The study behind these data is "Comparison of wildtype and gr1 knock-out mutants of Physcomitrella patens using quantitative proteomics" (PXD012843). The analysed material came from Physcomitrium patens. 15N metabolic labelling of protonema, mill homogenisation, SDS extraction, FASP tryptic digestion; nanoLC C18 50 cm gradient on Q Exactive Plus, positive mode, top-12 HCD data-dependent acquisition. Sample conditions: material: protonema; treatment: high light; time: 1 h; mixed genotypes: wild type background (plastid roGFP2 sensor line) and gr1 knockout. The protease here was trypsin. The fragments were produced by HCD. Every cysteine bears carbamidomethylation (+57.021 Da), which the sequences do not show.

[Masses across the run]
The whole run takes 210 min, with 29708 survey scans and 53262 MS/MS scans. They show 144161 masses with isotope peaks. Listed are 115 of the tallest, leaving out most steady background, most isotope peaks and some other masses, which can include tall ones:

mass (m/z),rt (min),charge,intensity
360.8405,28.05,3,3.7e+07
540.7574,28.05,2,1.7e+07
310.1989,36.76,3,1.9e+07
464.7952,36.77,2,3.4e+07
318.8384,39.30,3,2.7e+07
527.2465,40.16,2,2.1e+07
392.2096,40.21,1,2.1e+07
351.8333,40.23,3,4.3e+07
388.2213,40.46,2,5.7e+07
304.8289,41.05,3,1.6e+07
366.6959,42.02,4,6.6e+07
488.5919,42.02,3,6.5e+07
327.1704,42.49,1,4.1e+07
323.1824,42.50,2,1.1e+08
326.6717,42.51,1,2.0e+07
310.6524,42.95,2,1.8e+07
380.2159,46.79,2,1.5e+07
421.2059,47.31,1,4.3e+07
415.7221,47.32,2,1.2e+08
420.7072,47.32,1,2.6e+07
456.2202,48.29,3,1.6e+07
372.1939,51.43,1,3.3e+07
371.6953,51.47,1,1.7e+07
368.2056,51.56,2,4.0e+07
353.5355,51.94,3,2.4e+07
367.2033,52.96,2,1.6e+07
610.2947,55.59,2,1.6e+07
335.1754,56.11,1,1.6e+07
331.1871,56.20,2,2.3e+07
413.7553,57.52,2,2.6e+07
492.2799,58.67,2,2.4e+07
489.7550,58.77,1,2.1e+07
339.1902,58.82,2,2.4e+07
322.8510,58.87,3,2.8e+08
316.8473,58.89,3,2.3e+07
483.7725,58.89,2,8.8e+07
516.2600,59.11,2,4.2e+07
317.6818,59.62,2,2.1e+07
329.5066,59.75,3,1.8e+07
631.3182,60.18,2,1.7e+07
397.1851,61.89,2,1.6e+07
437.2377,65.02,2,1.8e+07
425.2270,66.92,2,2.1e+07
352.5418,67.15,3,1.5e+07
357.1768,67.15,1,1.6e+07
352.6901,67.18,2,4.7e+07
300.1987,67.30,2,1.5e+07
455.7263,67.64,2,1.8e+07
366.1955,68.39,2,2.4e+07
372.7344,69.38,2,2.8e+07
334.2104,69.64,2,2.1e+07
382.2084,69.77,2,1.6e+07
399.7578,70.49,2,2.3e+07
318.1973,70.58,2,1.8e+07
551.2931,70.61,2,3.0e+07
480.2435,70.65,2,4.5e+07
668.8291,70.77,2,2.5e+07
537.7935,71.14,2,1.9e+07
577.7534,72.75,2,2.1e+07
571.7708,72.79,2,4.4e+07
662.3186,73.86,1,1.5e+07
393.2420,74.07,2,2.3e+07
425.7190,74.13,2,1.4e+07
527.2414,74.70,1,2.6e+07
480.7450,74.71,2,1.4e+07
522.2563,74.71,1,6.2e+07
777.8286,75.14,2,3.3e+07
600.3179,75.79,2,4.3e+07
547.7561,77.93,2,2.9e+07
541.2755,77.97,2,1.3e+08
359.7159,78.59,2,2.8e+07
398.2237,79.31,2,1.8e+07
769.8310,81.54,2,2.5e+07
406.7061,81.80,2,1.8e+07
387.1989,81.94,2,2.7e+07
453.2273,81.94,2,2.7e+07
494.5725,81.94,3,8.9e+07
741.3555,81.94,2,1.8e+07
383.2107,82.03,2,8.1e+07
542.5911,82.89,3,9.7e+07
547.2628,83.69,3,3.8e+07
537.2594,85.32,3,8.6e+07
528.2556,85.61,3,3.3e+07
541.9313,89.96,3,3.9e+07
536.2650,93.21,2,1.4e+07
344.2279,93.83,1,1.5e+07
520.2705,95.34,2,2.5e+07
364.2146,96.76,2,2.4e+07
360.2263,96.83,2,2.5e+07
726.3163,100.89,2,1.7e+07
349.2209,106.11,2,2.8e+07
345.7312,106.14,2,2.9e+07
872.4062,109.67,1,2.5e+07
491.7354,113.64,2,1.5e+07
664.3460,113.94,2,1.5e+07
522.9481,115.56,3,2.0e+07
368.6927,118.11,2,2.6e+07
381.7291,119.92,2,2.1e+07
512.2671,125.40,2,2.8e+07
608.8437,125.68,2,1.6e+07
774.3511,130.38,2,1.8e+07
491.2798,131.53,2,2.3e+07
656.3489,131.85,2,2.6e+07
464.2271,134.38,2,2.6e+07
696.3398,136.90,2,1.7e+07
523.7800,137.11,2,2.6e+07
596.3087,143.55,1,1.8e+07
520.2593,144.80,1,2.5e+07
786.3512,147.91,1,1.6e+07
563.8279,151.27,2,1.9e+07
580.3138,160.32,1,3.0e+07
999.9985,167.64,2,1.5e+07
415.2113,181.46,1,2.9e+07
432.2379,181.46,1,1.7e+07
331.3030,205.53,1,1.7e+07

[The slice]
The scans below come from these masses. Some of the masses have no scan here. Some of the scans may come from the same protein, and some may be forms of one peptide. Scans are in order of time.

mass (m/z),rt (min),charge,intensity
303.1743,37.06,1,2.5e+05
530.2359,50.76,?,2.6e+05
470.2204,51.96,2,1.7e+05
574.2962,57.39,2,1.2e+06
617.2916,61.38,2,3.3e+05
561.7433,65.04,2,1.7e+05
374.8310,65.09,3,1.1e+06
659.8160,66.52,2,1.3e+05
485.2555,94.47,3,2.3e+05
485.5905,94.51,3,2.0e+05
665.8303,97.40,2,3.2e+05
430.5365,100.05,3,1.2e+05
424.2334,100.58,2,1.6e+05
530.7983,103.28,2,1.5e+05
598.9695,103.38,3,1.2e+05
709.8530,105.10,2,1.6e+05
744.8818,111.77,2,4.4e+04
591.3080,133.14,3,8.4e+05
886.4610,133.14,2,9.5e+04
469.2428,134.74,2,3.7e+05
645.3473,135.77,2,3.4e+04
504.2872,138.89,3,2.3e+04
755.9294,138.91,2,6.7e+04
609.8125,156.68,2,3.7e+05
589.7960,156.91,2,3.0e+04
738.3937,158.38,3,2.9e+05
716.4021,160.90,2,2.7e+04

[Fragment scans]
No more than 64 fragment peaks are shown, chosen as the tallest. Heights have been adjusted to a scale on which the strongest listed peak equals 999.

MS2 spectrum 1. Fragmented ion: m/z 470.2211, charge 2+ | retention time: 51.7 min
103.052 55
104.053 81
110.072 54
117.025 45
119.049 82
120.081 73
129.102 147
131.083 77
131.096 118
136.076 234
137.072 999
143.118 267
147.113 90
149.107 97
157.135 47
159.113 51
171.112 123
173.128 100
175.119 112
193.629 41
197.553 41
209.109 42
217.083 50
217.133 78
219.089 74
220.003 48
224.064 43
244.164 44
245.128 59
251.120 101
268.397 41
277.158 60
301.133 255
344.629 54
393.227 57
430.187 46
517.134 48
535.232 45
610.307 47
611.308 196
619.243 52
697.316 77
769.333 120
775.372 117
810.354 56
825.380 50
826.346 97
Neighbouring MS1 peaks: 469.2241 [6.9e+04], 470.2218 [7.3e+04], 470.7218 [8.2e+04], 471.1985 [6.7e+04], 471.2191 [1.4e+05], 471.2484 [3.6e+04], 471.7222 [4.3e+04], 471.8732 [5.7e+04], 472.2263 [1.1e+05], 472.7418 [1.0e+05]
Peak identities: -
Suggested sequence: no peptide assigned

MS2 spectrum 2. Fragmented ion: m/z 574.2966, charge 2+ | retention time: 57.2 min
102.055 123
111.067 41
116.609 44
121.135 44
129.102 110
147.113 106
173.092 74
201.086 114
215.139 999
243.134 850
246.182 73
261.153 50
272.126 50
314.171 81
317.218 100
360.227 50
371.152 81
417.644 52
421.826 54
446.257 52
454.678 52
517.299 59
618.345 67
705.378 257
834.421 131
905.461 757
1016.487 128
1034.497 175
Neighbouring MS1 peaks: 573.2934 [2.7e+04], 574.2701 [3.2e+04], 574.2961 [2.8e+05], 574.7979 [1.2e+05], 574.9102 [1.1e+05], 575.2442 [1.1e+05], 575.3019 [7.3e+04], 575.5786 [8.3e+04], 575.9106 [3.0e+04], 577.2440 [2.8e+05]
Peak identities: 147.113 [y1] | 246.182 [y2] | 317.218 [y3] | 446.257 [y4] | 517.299 [y5] | 618.345 [y6] | 705.378 [y7] | 834.421 [y8] | 905.461 [y9] | 1034.497 [y10] | 243.134 [b2] | 314.171 [b3] | 129.102 [y1-H2O] | 1016.487 [y10-H2O] | 215.139 [a2] | 173.092 [int TA] | 201.086 [int EA] | 272.126 [int AEA] | 102.055 [Imm-E]
Suggested sequence: IEAESTAEAVK (near certain, 99%)

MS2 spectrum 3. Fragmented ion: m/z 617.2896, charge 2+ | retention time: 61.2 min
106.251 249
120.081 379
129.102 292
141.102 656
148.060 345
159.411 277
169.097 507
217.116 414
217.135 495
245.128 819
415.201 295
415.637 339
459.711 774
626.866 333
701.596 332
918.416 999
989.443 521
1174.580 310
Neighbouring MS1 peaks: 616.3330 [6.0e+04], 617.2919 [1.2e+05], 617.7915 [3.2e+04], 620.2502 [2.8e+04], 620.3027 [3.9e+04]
Peak identities: 918.416 [y9] | 459.711 [y9++] | 989.443 [y10] | 245.128 [b2] | 129.102 [y1-H2O] | 217.135 [a2] | 141.102 [int PA-CO] | 169.097 [int PA] | 120.081 [Imm-F]
Suggested sequence: FPAPASESDANK (toss-up, 60%)

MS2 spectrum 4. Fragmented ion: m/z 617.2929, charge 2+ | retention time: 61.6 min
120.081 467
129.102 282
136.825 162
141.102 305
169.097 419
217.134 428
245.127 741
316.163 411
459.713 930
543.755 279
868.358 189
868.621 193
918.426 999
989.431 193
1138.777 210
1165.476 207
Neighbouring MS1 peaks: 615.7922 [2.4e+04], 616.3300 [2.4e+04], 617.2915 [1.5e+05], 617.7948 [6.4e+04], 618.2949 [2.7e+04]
Peak identities: 918.426 [y9] | 459.713 [y9++] | 543.755 [y11++] | 245.127 [b2] | 316.163 [b3] | 129.102 [y1-H2O] | 217.134 [a2] | 141.102 [int PA-CO] | 169.097 [int PA] | 120.081 [Imm-F]
Suggested sequence: FPAPASESDANK (very likely, 90%)

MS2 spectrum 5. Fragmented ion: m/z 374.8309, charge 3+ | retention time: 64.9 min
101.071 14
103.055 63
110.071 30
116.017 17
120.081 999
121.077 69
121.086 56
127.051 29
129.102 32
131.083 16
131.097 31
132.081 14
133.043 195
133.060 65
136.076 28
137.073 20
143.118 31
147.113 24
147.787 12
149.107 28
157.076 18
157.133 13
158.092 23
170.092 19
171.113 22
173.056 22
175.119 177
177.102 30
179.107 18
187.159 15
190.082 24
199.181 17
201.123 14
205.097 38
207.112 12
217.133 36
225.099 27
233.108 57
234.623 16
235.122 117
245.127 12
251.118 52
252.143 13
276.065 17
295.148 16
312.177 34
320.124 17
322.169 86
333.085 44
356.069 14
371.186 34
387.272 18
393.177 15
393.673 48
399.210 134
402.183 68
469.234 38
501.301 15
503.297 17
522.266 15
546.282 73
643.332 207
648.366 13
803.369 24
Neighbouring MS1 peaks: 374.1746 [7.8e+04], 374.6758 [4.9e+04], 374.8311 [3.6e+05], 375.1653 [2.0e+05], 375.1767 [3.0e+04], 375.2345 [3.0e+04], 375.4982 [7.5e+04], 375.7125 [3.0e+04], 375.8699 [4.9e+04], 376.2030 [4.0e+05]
Peak identities: 175.119 [y1] | 312.177 [y2] | 399.210 [y3] | 546.282 [y4] | 643.332 [y5] | 322.169 [y5++] | 803.369 [y6] | 402.183 [y6++] | 205.097 [b2] | 320.124 [b3] | 158.092 [y1-NH3] | 295.148 [y2-NH3] | 393.177 [y6-H2O++] | 393.673 [y6-NH3++] | 177.102 [a2] | 173.056 [int GD] | 217.133 [int PF-CO] | 225.099 [int SH] | 245.127 [int PF] | 276.065 [int DC] | 333.085 [int GDC] | 110.071 [Imm-H] | 120.081 [Imm-F] | 133.043 [Imm-C(cam)] | 121.086 [Imm-F 13C]
Suggested sequence: FGDCPFSHR (near certain, 99%)

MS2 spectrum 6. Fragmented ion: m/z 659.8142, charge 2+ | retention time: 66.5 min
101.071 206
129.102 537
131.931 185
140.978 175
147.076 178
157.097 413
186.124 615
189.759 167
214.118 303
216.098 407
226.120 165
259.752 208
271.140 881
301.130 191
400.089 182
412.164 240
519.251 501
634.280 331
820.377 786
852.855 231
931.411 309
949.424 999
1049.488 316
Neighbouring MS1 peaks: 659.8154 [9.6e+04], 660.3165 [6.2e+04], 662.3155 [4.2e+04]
Peak identities: 519.251 [y4] | 634.280 [y5] | 820.377 [y7] | 949.424 [y8] | 157.097 [b2] | 271.140 [b3] | 931.411 [y8-H2O] | 129.102 [a2] | 186.124 [int VN-CO] | 214.118 [int VN] | 216.098 [int SQ] | 101.071 [Imm-Q]
Suggested sequence: GVNVESVDSQER (near certain, 99%)

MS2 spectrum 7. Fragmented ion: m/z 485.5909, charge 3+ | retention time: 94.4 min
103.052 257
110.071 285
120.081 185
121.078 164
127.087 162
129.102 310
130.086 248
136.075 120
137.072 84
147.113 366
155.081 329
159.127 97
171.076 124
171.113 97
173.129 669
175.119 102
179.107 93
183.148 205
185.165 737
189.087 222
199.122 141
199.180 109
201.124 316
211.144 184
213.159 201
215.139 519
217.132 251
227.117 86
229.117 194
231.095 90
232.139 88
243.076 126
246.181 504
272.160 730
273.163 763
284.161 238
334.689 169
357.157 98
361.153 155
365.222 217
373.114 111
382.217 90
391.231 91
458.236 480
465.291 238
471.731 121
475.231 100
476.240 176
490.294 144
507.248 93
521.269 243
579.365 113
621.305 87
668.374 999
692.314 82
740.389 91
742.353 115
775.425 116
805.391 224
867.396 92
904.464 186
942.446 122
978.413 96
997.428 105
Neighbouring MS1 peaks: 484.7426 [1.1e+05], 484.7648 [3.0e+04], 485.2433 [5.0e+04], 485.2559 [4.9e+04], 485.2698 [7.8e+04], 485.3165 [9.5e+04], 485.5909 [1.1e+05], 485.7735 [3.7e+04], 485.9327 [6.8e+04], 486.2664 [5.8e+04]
Peak identities: 147.113 [y1] | 246.181 [y2] | 692.314 [y6] | 805.391 [y7] | 942.446 [y8] | 471.731 [y8++] | 507.248 [y9++] | 621.305 [y11++] | 213.159 [b2] | 129.102 [y1-H2O] | 130.086 [y1-NH3] | 185.165 [a2] | 110.071 [Imm-H]
Suggested sequence: IVEVAHLDDTDVK picked at isotope +1 (near certain, 99%)

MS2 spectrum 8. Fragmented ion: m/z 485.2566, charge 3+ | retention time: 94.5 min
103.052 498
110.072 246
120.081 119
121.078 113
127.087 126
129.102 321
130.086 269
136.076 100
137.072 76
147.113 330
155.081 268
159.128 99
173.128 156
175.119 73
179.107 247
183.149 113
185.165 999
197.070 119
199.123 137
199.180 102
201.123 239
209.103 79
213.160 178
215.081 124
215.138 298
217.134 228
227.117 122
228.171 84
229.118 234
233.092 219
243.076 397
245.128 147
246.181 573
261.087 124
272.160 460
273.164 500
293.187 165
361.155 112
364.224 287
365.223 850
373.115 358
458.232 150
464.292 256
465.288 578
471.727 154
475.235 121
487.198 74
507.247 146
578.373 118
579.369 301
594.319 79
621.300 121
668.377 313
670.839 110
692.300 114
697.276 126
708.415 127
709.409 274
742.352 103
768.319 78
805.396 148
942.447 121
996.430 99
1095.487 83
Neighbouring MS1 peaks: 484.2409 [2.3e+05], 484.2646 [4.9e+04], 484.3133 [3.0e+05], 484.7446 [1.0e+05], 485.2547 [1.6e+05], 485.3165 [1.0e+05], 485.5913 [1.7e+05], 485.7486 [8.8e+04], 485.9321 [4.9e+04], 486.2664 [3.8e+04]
Peak identities: 147.113 [y1] | 246.181 [y2] | 692.300 [y6] | 805.396 [y7] | 942.447 [y8] | 471.727 [y8++] | 507.247 [y9++] | 621.300 [y11++] | 670.839 [y12++] | 213.160 [b2] | 129.102 [y1-H2O] | 130.086 [y1-NH3] | 228.171 [y2-H2O] | 185.165 [a2] | 110.072 [Imm-H]
Suggested sequence: IVEVAHLDDTDVK (near certain, 99%)

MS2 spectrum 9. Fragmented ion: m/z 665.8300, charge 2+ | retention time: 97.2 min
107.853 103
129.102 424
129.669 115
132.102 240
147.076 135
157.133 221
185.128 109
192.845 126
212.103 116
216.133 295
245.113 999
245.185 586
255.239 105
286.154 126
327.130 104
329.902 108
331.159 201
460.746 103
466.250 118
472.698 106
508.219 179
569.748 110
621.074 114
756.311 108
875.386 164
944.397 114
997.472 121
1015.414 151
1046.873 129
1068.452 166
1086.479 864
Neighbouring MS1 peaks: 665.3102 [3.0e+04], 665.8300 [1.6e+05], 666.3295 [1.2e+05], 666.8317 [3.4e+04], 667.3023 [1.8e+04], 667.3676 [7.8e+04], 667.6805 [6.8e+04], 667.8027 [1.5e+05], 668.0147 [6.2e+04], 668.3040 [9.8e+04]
Peak identities: 132.102 [y1] | 245.185 [y2] | 216.133 [b2] | 331.159 [b3] | 944.397 [b9] | 472.698 [b9++] | 1015.414 [b10] | 508.219 [b10++] | 1086.479 [b11] | 1068.452 [b11-H2O] | 157.133 [int AL-CO] | 185.128 [int AL] | 212.103 [int PN] | 327.130 [int DPN]
Suggested sequence: SKDPNDGTEAALL (near certain, 99%)

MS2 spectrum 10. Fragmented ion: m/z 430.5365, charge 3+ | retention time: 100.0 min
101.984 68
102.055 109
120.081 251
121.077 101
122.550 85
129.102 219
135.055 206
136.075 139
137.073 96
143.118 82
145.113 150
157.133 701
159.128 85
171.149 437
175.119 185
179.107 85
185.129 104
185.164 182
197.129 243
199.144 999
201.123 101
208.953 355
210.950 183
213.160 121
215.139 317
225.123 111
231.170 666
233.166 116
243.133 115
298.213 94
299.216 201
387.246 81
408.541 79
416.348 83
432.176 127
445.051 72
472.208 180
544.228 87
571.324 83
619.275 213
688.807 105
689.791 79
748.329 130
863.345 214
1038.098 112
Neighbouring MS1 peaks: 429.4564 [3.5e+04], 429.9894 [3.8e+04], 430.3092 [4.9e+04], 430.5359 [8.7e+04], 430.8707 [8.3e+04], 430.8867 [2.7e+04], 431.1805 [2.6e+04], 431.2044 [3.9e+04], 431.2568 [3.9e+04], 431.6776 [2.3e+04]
Peak identities: 175.119 [y1] | 472.208 [y3] | 619.275 [y4] | 863.345 [y6] | 432.176 [y6++] | 185.129 [b2] | 157.133 [a2] | 102.055 [Imm-E] | 120.081 [Imm-F]
Suggested sequence: AIEIDEFCHR (near certain, 99%)

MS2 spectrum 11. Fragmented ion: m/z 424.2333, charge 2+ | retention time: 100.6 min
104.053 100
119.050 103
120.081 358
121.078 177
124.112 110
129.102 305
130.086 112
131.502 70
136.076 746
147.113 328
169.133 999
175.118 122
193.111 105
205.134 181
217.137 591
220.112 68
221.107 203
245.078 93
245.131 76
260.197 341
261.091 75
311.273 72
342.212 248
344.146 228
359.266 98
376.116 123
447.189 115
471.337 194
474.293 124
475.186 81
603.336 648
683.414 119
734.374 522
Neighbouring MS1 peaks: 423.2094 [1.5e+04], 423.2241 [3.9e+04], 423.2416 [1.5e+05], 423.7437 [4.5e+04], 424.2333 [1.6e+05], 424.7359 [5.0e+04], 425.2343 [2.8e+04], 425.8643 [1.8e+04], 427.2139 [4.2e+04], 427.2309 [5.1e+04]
Peak identities: 147.113 [y1] | 260.197 [y2] | 359.266 [y3] | 474.293 [y4] | 603.336 [y5] | 734.374 [y6] | 245.131 [b2] | 129.102 [y1-H2O] | 130.086 [y1-NH3] | 217.137 [a2] | 344.146 [int EDV] | 376.116 [int MED] | 475.186 [int MEDV] | 104.053 [Imm-M]
Suggested sequence: LMEDVLK (near certain, 99%)

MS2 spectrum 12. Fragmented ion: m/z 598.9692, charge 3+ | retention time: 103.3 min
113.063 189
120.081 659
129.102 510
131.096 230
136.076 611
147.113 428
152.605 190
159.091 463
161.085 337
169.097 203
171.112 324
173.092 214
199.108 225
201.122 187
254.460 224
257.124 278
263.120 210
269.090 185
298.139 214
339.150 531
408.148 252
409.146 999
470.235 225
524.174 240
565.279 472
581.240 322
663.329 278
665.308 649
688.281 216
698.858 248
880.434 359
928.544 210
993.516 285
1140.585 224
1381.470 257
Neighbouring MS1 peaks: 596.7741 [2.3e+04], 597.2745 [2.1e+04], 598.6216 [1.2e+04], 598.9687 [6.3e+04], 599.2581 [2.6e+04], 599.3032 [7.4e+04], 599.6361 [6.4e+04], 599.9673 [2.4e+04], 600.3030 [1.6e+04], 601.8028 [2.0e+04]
Peak identities: 147.113 [y1] | 665.308 [y5] | 880.434 [y7] | 993.516 [y8] | 1140.585 [y9] | 663.329 [y11++] | 698.858 [y12++] | 565.279 [y15+++] | 199.108 [b2] | 129.102 [y1-H2O] | 171.112 [a2] | 257.124 [int ANA] | 298.139 [int PAE] | 120.081 [Imm-F] | 136.076 [Imm-Y]
Suggested sequence: TPAEANAFLSKPEEYK (near certain, 99%)

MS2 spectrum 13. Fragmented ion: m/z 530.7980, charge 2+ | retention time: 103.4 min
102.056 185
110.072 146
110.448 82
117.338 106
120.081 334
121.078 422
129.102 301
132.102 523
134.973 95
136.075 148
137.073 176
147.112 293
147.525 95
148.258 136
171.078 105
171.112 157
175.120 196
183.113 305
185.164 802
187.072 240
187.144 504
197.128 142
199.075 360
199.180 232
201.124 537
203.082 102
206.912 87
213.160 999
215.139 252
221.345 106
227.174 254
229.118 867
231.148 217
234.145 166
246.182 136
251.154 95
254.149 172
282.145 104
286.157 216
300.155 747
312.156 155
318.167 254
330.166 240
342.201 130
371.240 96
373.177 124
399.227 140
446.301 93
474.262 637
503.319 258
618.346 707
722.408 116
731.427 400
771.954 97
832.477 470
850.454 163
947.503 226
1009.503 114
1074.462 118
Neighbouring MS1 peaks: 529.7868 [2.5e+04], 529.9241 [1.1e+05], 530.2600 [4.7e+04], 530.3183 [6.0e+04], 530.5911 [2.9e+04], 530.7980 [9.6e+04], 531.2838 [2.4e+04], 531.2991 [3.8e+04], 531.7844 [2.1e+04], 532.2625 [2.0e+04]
Peak identities: 147.112 [y1] | 246.182 [y2] | 446.301 [y4] | 503.319 [y5] | 618.346 [y6] | 731.427 [y7] | 832.477 [y8] | 947.503 [y9] | 229.118 [b2] | 330.166 [b3] | 129.102 [y1-H2O] | 312.156 [b3-H2O] | 201.124 [a2]
Suggested sequence: LDTIDGSIVK (near certain, 99%)

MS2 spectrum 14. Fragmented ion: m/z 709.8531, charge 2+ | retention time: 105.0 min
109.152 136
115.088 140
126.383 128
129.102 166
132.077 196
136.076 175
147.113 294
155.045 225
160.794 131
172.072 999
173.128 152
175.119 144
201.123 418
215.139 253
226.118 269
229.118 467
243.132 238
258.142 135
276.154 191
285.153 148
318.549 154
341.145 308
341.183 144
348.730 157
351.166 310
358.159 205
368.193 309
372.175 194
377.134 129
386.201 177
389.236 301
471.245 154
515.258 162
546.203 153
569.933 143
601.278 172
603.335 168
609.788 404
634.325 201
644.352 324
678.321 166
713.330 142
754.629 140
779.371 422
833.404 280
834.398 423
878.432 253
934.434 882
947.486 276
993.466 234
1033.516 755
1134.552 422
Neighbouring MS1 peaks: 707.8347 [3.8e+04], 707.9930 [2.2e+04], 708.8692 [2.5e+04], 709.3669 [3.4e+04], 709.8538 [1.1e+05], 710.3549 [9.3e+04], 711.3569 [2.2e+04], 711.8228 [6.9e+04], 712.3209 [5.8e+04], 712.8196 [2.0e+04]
Peak identities: 147.113 [y1] | 276.154 [y2] | 389.236 [y3] | 603.335 [y5] | 833.404 [y7] | 934.434 [y8] | 1033.516 [y9] | 1134.552 [y10] | 172.072 [b2] | 285.153 [b3] | 386.201 [b4] | 129.102 [y1-H2O] | 258.142 [y2-H2O] | 351.166 [y6-NH3++] | 155.045 [b2-NH3] | 368.193 [b4-H2O] | 173.128 [int TV-CO] | 201.123 [int TV] | 215.139 [int LT] | 243.132 [int IE]
Suggested sequence: GNLTVTDDDVIEK (near certain, 99%)

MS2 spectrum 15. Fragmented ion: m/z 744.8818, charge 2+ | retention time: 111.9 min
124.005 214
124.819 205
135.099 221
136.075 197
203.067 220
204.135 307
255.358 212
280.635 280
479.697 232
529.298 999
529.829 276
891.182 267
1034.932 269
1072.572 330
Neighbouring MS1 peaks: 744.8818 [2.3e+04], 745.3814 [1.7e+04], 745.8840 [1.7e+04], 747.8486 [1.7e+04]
Peak identities: 204.135 [y2] | 529.298 [y5] | 1072.572 [y11] | 203.067 [b2]
Suggested sequence: DSLTTNTAGVPLDGK (very likely, 90%)

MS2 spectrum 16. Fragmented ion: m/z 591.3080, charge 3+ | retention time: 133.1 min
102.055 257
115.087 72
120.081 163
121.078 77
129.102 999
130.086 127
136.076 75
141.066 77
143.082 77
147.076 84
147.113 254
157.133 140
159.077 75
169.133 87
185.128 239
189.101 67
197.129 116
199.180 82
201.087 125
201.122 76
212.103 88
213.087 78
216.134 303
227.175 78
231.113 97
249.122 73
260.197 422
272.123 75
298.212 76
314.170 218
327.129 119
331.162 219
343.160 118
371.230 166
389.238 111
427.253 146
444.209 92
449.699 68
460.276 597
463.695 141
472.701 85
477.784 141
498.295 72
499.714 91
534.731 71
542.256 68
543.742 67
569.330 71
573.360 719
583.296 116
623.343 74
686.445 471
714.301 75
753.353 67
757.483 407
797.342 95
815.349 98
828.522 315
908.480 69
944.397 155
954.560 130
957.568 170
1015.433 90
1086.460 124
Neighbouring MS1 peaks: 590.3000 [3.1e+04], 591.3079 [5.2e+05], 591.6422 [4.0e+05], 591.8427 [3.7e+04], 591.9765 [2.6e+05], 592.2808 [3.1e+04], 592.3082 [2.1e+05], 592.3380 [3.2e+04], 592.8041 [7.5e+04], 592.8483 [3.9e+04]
Relative to scan 9, the neutral mass is about 441.26 Da heavier. Shared peaks include that scan's b2, b3, b9, b9++, b10 and b11. Moved by the same mass: scan 9's y1 to 573.360 (y5 here), y2 to 686.445 (y6 here).
Peak identities: 147.113 [y1] | 260.197 [y2] | 389.238 [y3] | 460.276 [y4] | 573.360 [y5] | 686.445 [y6] | 757.483 [y7] | 828.522 [y8] | 957.568 [y9] | 216.134 [b2] | 331.162 [b3] | 542.256 [b5] | 714.301 [b7] | 815.349 [b8] | 944.397 [b9] | 472.701 [b9++] | 1015.433 [b10] | 1086.460 [b11] | 543.742 [b11++] | 129.102 [y1-H2O] | 130.086 [y1-NH3] | 371.230 [y3-H2O] | 797.342 [b8-H2O] | 463.695 [b9-H2O++] | 534.731 [b11-H2O++] | 115.087 [int AA-CO] | 141.066 [int GT-H2O] | 143.082 [int AA] | 157.133 [int AL-CO] | 159.077 [int GT] | 185.128 [int AL] | 199.180 [int LL-CO] | 201.087 [int EA] | 212.103 [int PN] | 213.087 [int DP] | 227.175 [int LL] | 272.123 [int EAA] | 298.212 [int ALL] | 314.170 [int LAE] | 327.129 [int DPN] | 427.253 [int LLAE] | 102.055 [Imm-E]
Suggested sequence: SKDPNDGTEAALLAELK (near certain, 99%)

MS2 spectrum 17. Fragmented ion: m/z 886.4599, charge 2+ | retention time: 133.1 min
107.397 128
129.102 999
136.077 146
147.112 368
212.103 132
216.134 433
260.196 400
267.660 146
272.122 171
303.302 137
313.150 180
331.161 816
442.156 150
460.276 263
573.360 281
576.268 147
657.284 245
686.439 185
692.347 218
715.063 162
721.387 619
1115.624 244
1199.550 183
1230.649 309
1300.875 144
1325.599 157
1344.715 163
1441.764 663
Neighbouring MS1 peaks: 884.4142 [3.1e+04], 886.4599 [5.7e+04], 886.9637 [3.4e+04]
The same neutral mass as scan 16, in a different charge state and at about the same time. Recurring here: that scan's b2, b3, y1, y2, y4, y5 and y6.
Peak identities: 147.112 [y1] | 260.196 [y2] | 460.276 [y4] | 573.360 [y5] | 686.439 [y6] | 1115.624 [y11] | 1230.649 [y12] | 1344.715 [y13] | 1441.764 [y14] | 721.387 [y14++] | 216.134 [b2] | 331.161 [b3] | 657.284 [b6] | 1199.550 [b12] | 692.347 [b14++] | 129.102 [y1-H2O] | 313.150 [b3-H2O] | 212.103 [int PN] | 272.122 [int EAA] | 442.156 [int DPND]
Suggested sequence: SKDPNDGTEAALLAELK (near certain, 99%)

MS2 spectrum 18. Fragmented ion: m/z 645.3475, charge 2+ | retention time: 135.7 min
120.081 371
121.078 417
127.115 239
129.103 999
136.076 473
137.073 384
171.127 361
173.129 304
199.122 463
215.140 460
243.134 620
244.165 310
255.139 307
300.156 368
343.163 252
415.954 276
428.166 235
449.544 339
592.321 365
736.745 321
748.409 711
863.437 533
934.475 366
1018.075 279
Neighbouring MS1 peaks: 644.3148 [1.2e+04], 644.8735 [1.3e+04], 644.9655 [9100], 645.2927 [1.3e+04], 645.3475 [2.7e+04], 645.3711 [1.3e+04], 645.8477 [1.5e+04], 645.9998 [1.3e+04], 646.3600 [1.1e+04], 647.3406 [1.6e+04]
Peak identities: 592.321 [y5] | 748.409 [y7] | 863.437 [y8] | 934.475 [y9] | 243.134 [b2] | 215.140 [a2] | 300.156 [int LAD] | 343.163 [int ADGV] | 120.081 [Imm-F]
Suggested sequence: EILADGVAAFQR (very likely, 90%)

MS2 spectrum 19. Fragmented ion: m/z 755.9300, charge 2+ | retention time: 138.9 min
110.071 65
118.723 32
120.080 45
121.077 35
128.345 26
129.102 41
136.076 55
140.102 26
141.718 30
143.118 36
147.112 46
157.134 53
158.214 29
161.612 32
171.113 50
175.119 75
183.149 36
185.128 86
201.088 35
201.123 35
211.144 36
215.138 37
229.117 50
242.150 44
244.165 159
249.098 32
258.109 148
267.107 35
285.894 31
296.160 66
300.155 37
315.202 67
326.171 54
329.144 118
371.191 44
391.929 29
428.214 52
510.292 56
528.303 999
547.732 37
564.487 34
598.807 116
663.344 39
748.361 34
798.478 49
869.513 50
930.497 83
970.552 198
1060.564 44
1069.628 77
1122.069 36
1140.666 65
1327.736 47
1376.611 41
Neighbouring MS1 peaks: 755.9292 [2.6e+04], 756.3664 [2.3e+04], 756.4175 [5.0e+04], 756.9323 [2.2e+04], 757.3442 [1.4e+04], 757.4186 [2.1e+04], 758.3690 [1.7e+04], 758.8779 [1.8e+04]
Peak identities: 147.112 [y1] | 244.165 [y2] | 315.202 [y3] | 798.478 [y8] | 869.513 [y9] | 970.552 [y10] | 1069.628 [y11] | 1140.666 [y12] | 185.128 [b2] | 242.150 [b3] | 371.191 [b4] | 129.102 [y1-H2O] | 157.134 [a2] | 258.109 [int AGE] | 300.155 [int EAV] | 329.144 [int AGEA]
Suggested sequence: IAGEAVTAADLALAPK (near certain, 99%)

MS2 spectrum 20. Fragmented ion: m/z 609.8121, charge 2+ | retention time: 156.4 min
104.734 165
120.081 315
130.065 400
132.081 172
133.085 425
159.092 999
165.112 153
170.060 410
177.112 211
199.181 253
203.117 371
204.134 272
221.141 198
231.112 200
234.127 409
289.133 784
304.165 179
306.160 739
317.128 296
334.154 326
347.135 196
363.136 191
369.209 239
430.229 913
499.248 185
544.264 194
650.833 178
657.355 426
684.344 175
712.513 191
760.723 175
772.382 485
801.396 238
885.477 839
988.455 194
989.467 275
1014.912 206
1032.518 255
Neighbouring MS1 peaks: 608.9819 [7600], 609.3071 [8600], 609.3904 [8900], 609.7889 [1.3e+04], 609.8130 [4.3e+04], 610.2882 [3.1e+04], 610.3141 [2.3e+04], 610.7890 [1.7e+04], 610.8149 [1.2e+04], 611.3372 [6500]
Peak identities: 204.134 [y2] | 430.229 [y4] | 544.264 [y5] | 657.355 [y6] | 772.382 [y7] | 885.477 [y8] | 334.154 [b2] | 306.160 [a2] | 120.081 [Imm-F] | 159.092 [Imm-W]
Suggested sequence: WFLDINPEGK (near certain, 99%)

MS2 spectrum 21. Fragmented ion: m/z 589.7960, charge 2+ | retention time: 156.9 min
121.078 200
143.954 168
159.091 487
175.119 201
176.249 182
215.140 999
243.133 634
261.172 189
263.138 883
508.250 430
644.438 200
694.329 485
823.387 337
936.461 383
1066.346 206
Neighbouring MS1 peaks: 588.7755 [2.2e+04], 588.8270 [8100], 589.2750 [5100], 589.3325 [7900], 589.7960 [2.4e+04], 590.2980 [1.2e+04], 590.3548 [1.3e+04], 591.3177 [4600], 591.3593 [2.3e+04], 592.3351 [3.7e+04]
Peak identities: 175.119 [y1] | 508.250 [y4] | 694.329 [y5] | 936.461 [y7] | 243.133 [b2] | 215.140 [a2] | 159.091 [Imm-W]
Suggested sequence: ELLEWFGER (near certain, 99%)

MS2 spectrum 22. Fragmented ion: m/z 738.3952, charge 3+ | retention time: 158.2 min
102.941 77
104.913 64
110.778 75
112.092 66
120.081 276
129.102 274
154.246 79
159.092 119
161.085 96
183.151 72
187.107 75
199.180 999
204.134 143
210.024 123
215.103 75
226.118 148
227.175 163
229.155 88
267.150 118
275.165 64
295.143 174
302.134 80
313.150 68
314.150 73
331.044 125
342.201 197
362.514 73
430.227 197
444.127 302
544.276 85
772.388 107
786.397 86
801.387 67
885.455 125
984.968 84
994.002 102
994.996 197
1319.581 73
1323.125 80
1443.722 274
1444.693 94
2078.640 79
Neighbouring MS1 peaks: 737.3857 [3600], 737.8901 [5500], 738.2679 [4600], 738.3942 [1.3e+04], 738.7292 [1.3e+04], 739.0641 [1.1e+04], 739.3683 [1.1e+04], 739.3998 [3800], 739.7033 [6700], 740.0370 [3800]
Relative to scan 20, the neutral mass is about 994.55 Da heavier. Recurring here: scan 20's y2, y4, y5 and y7.
Peak identities: 204.134 [y2] | 430.227 [y4] | 544.276 [y5] | 772.388 [y7] | 885.455 [y8] | 1443.722 [y12] | 994.002 [y17++] | 227.175 [b2] | 342.201 [b3] | 129.102 [y1-H2O] | 187.107 [y2-NH3] | 199.180 [a2] | 215.103 [int DV] | 226.118 [int PQ] | 302.134 [int DVS] | 120.081 [Imm-F] | 159.092 [Imm-W]
Suggested sequence: LIDVSNKPQWFLDINPEGK (very likely, 90%)

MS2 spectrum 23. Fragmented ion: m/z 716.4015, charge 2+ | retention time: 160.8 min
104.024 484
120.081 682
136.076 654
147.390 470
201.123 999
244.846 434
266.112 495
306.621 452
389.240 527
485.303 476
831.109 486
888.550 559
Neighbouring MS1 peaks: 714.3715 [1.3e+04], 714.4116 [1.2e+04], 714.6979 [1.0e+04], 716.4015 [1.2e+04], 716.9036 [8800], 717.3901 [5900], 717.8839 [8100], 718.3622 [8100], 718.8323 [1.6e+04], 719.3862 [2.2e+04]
Peak identities: 389.240 [y3] | 888.550 [y8] | 201.123 [b2] | 485.303 [y4-NH3]
Suggested sequence: LSDDLSSLVLIEK (likely, 80%)

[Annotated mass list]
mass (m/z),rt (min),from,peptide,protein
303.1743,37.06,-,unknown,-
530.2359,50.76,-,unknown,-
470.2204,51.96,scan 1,unknown,-
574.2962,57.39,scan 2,IEAESTAEAVK,Uncharacterized protein (A0A2K1KIG7)
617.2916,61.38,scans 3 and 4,FPAPASESDANK,E1 ubiquitin-activating enzyme (A0A2K1KTW3)
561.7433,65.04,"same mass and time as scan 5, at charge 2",FGDCPFSHR,DHAR1
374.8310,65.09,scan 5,FGDCPFSHR,DHAR1
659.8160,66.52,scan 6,GVNVESVDSQER,4-hydroxy-tetrahydrodipicolinate reductase (A0A2K1JCC6)
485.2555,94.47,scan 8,IVEVAHLDDTDVK,Uncharacterized protein (A0A2K1KIG7)
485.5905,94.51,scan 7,IVEVAHLDDTDVK picked at isotope +1,Uncharacterized protein (A0A2K1KIG7)
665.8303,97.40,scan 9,SKDPNDGTEAALL,DHAR1
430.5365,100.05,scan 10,AIEIDEFCHR,E1 ubiquitin-activating enzyme (A0A2K1KTW3)
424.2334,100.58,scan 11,LMEDVLK,4-hydroxy-tetrahydrodipicolinate reductase (A0A2K1JCC6)
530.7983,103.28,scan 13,LDTIDGSIVK,E1 ubiquitin-activating enzyme (A0A2K1KTW3)
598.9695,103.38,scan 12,TPAEANAFLSKPEEYK,E1 ubiquitin-activating enzyme (A0A2K1KTW3)
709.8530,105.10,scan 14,GNLTVTDDDVIEK,E1 ubiquitin-activating enzyme (A0A2K1KTW3)
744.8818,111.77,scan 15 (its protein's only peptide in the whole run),DSLTTNTAGVPLDGK,4-(cytidine 5'-diphospho)-2-C-methyl-D-erythritol kinase (A9T147) (rests on one peptide)
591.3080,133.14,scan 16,SKDPNDGTEAALLAELK,DHAR1
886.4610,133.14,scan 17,SKDPNDGTEAALLAELK,DHAR1
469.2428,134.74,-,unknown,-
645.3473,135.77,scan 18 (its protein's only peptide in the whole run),EILADGVAAFQR,Pectinesterase (A0A2K1KPI9) (rests on one peptide)
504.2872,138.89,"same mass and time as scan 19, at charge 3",IAGEAVTAADLALAPK,DHAR1
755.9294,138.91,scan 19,IAGEAVTAADLALAPK,DHAR1
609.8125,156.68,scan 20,WFLDINPEGK,DHAR1
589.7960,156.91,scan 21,ELLEWFGER,E1 ubiquitin-activating enzyme (A0A2K1KTW3)
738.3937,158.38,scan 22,LIDVSNKPQWFLDINPEGK,DHAR1
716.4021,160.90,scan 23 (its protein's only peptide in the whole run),LSDDLSSLVLIEK (uncertain),"Thiol-disulfide oxidoreductase DCC (A0A2K1L8C5), if the peptide is right (rests on one peptide)"

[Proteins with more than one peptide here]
- Scans 2, 7 and 8: 2 peptides of Uncharacterized protein (PHYPA_007246, A0A2K1KIG7). These scans cover residues 14-26 and 55-65 of its 484 residues.
- Scans 4, 10, 12, 13, 14 and 21: 6 peptides of E1 ubiquitin-activating enzyme (LOC112279994, A0A2K1KTW3). These scans cover residues 173-182, 351-362, 380-389, 501-513, 662-677 and 977-985 of its 1058 residues. Scan 3 may belong here too.
- Scans 5, 9, 16, 17, 19, 20 and 22: 6 peptides of DHAR class glutathione S-transferase (DHAR1, K9Y386). These scans cover residues 86-94, 110-128, 181-197 and 210-225 of its 280 residues.
- Scans 6 and 11: 2 peptides of 4-hydroxy-tetrahydrodipicolinate reductase (LOC112292673, A0A2K1JCC6). These scans cover residues 125-136 and 187-193 of its 354 residues.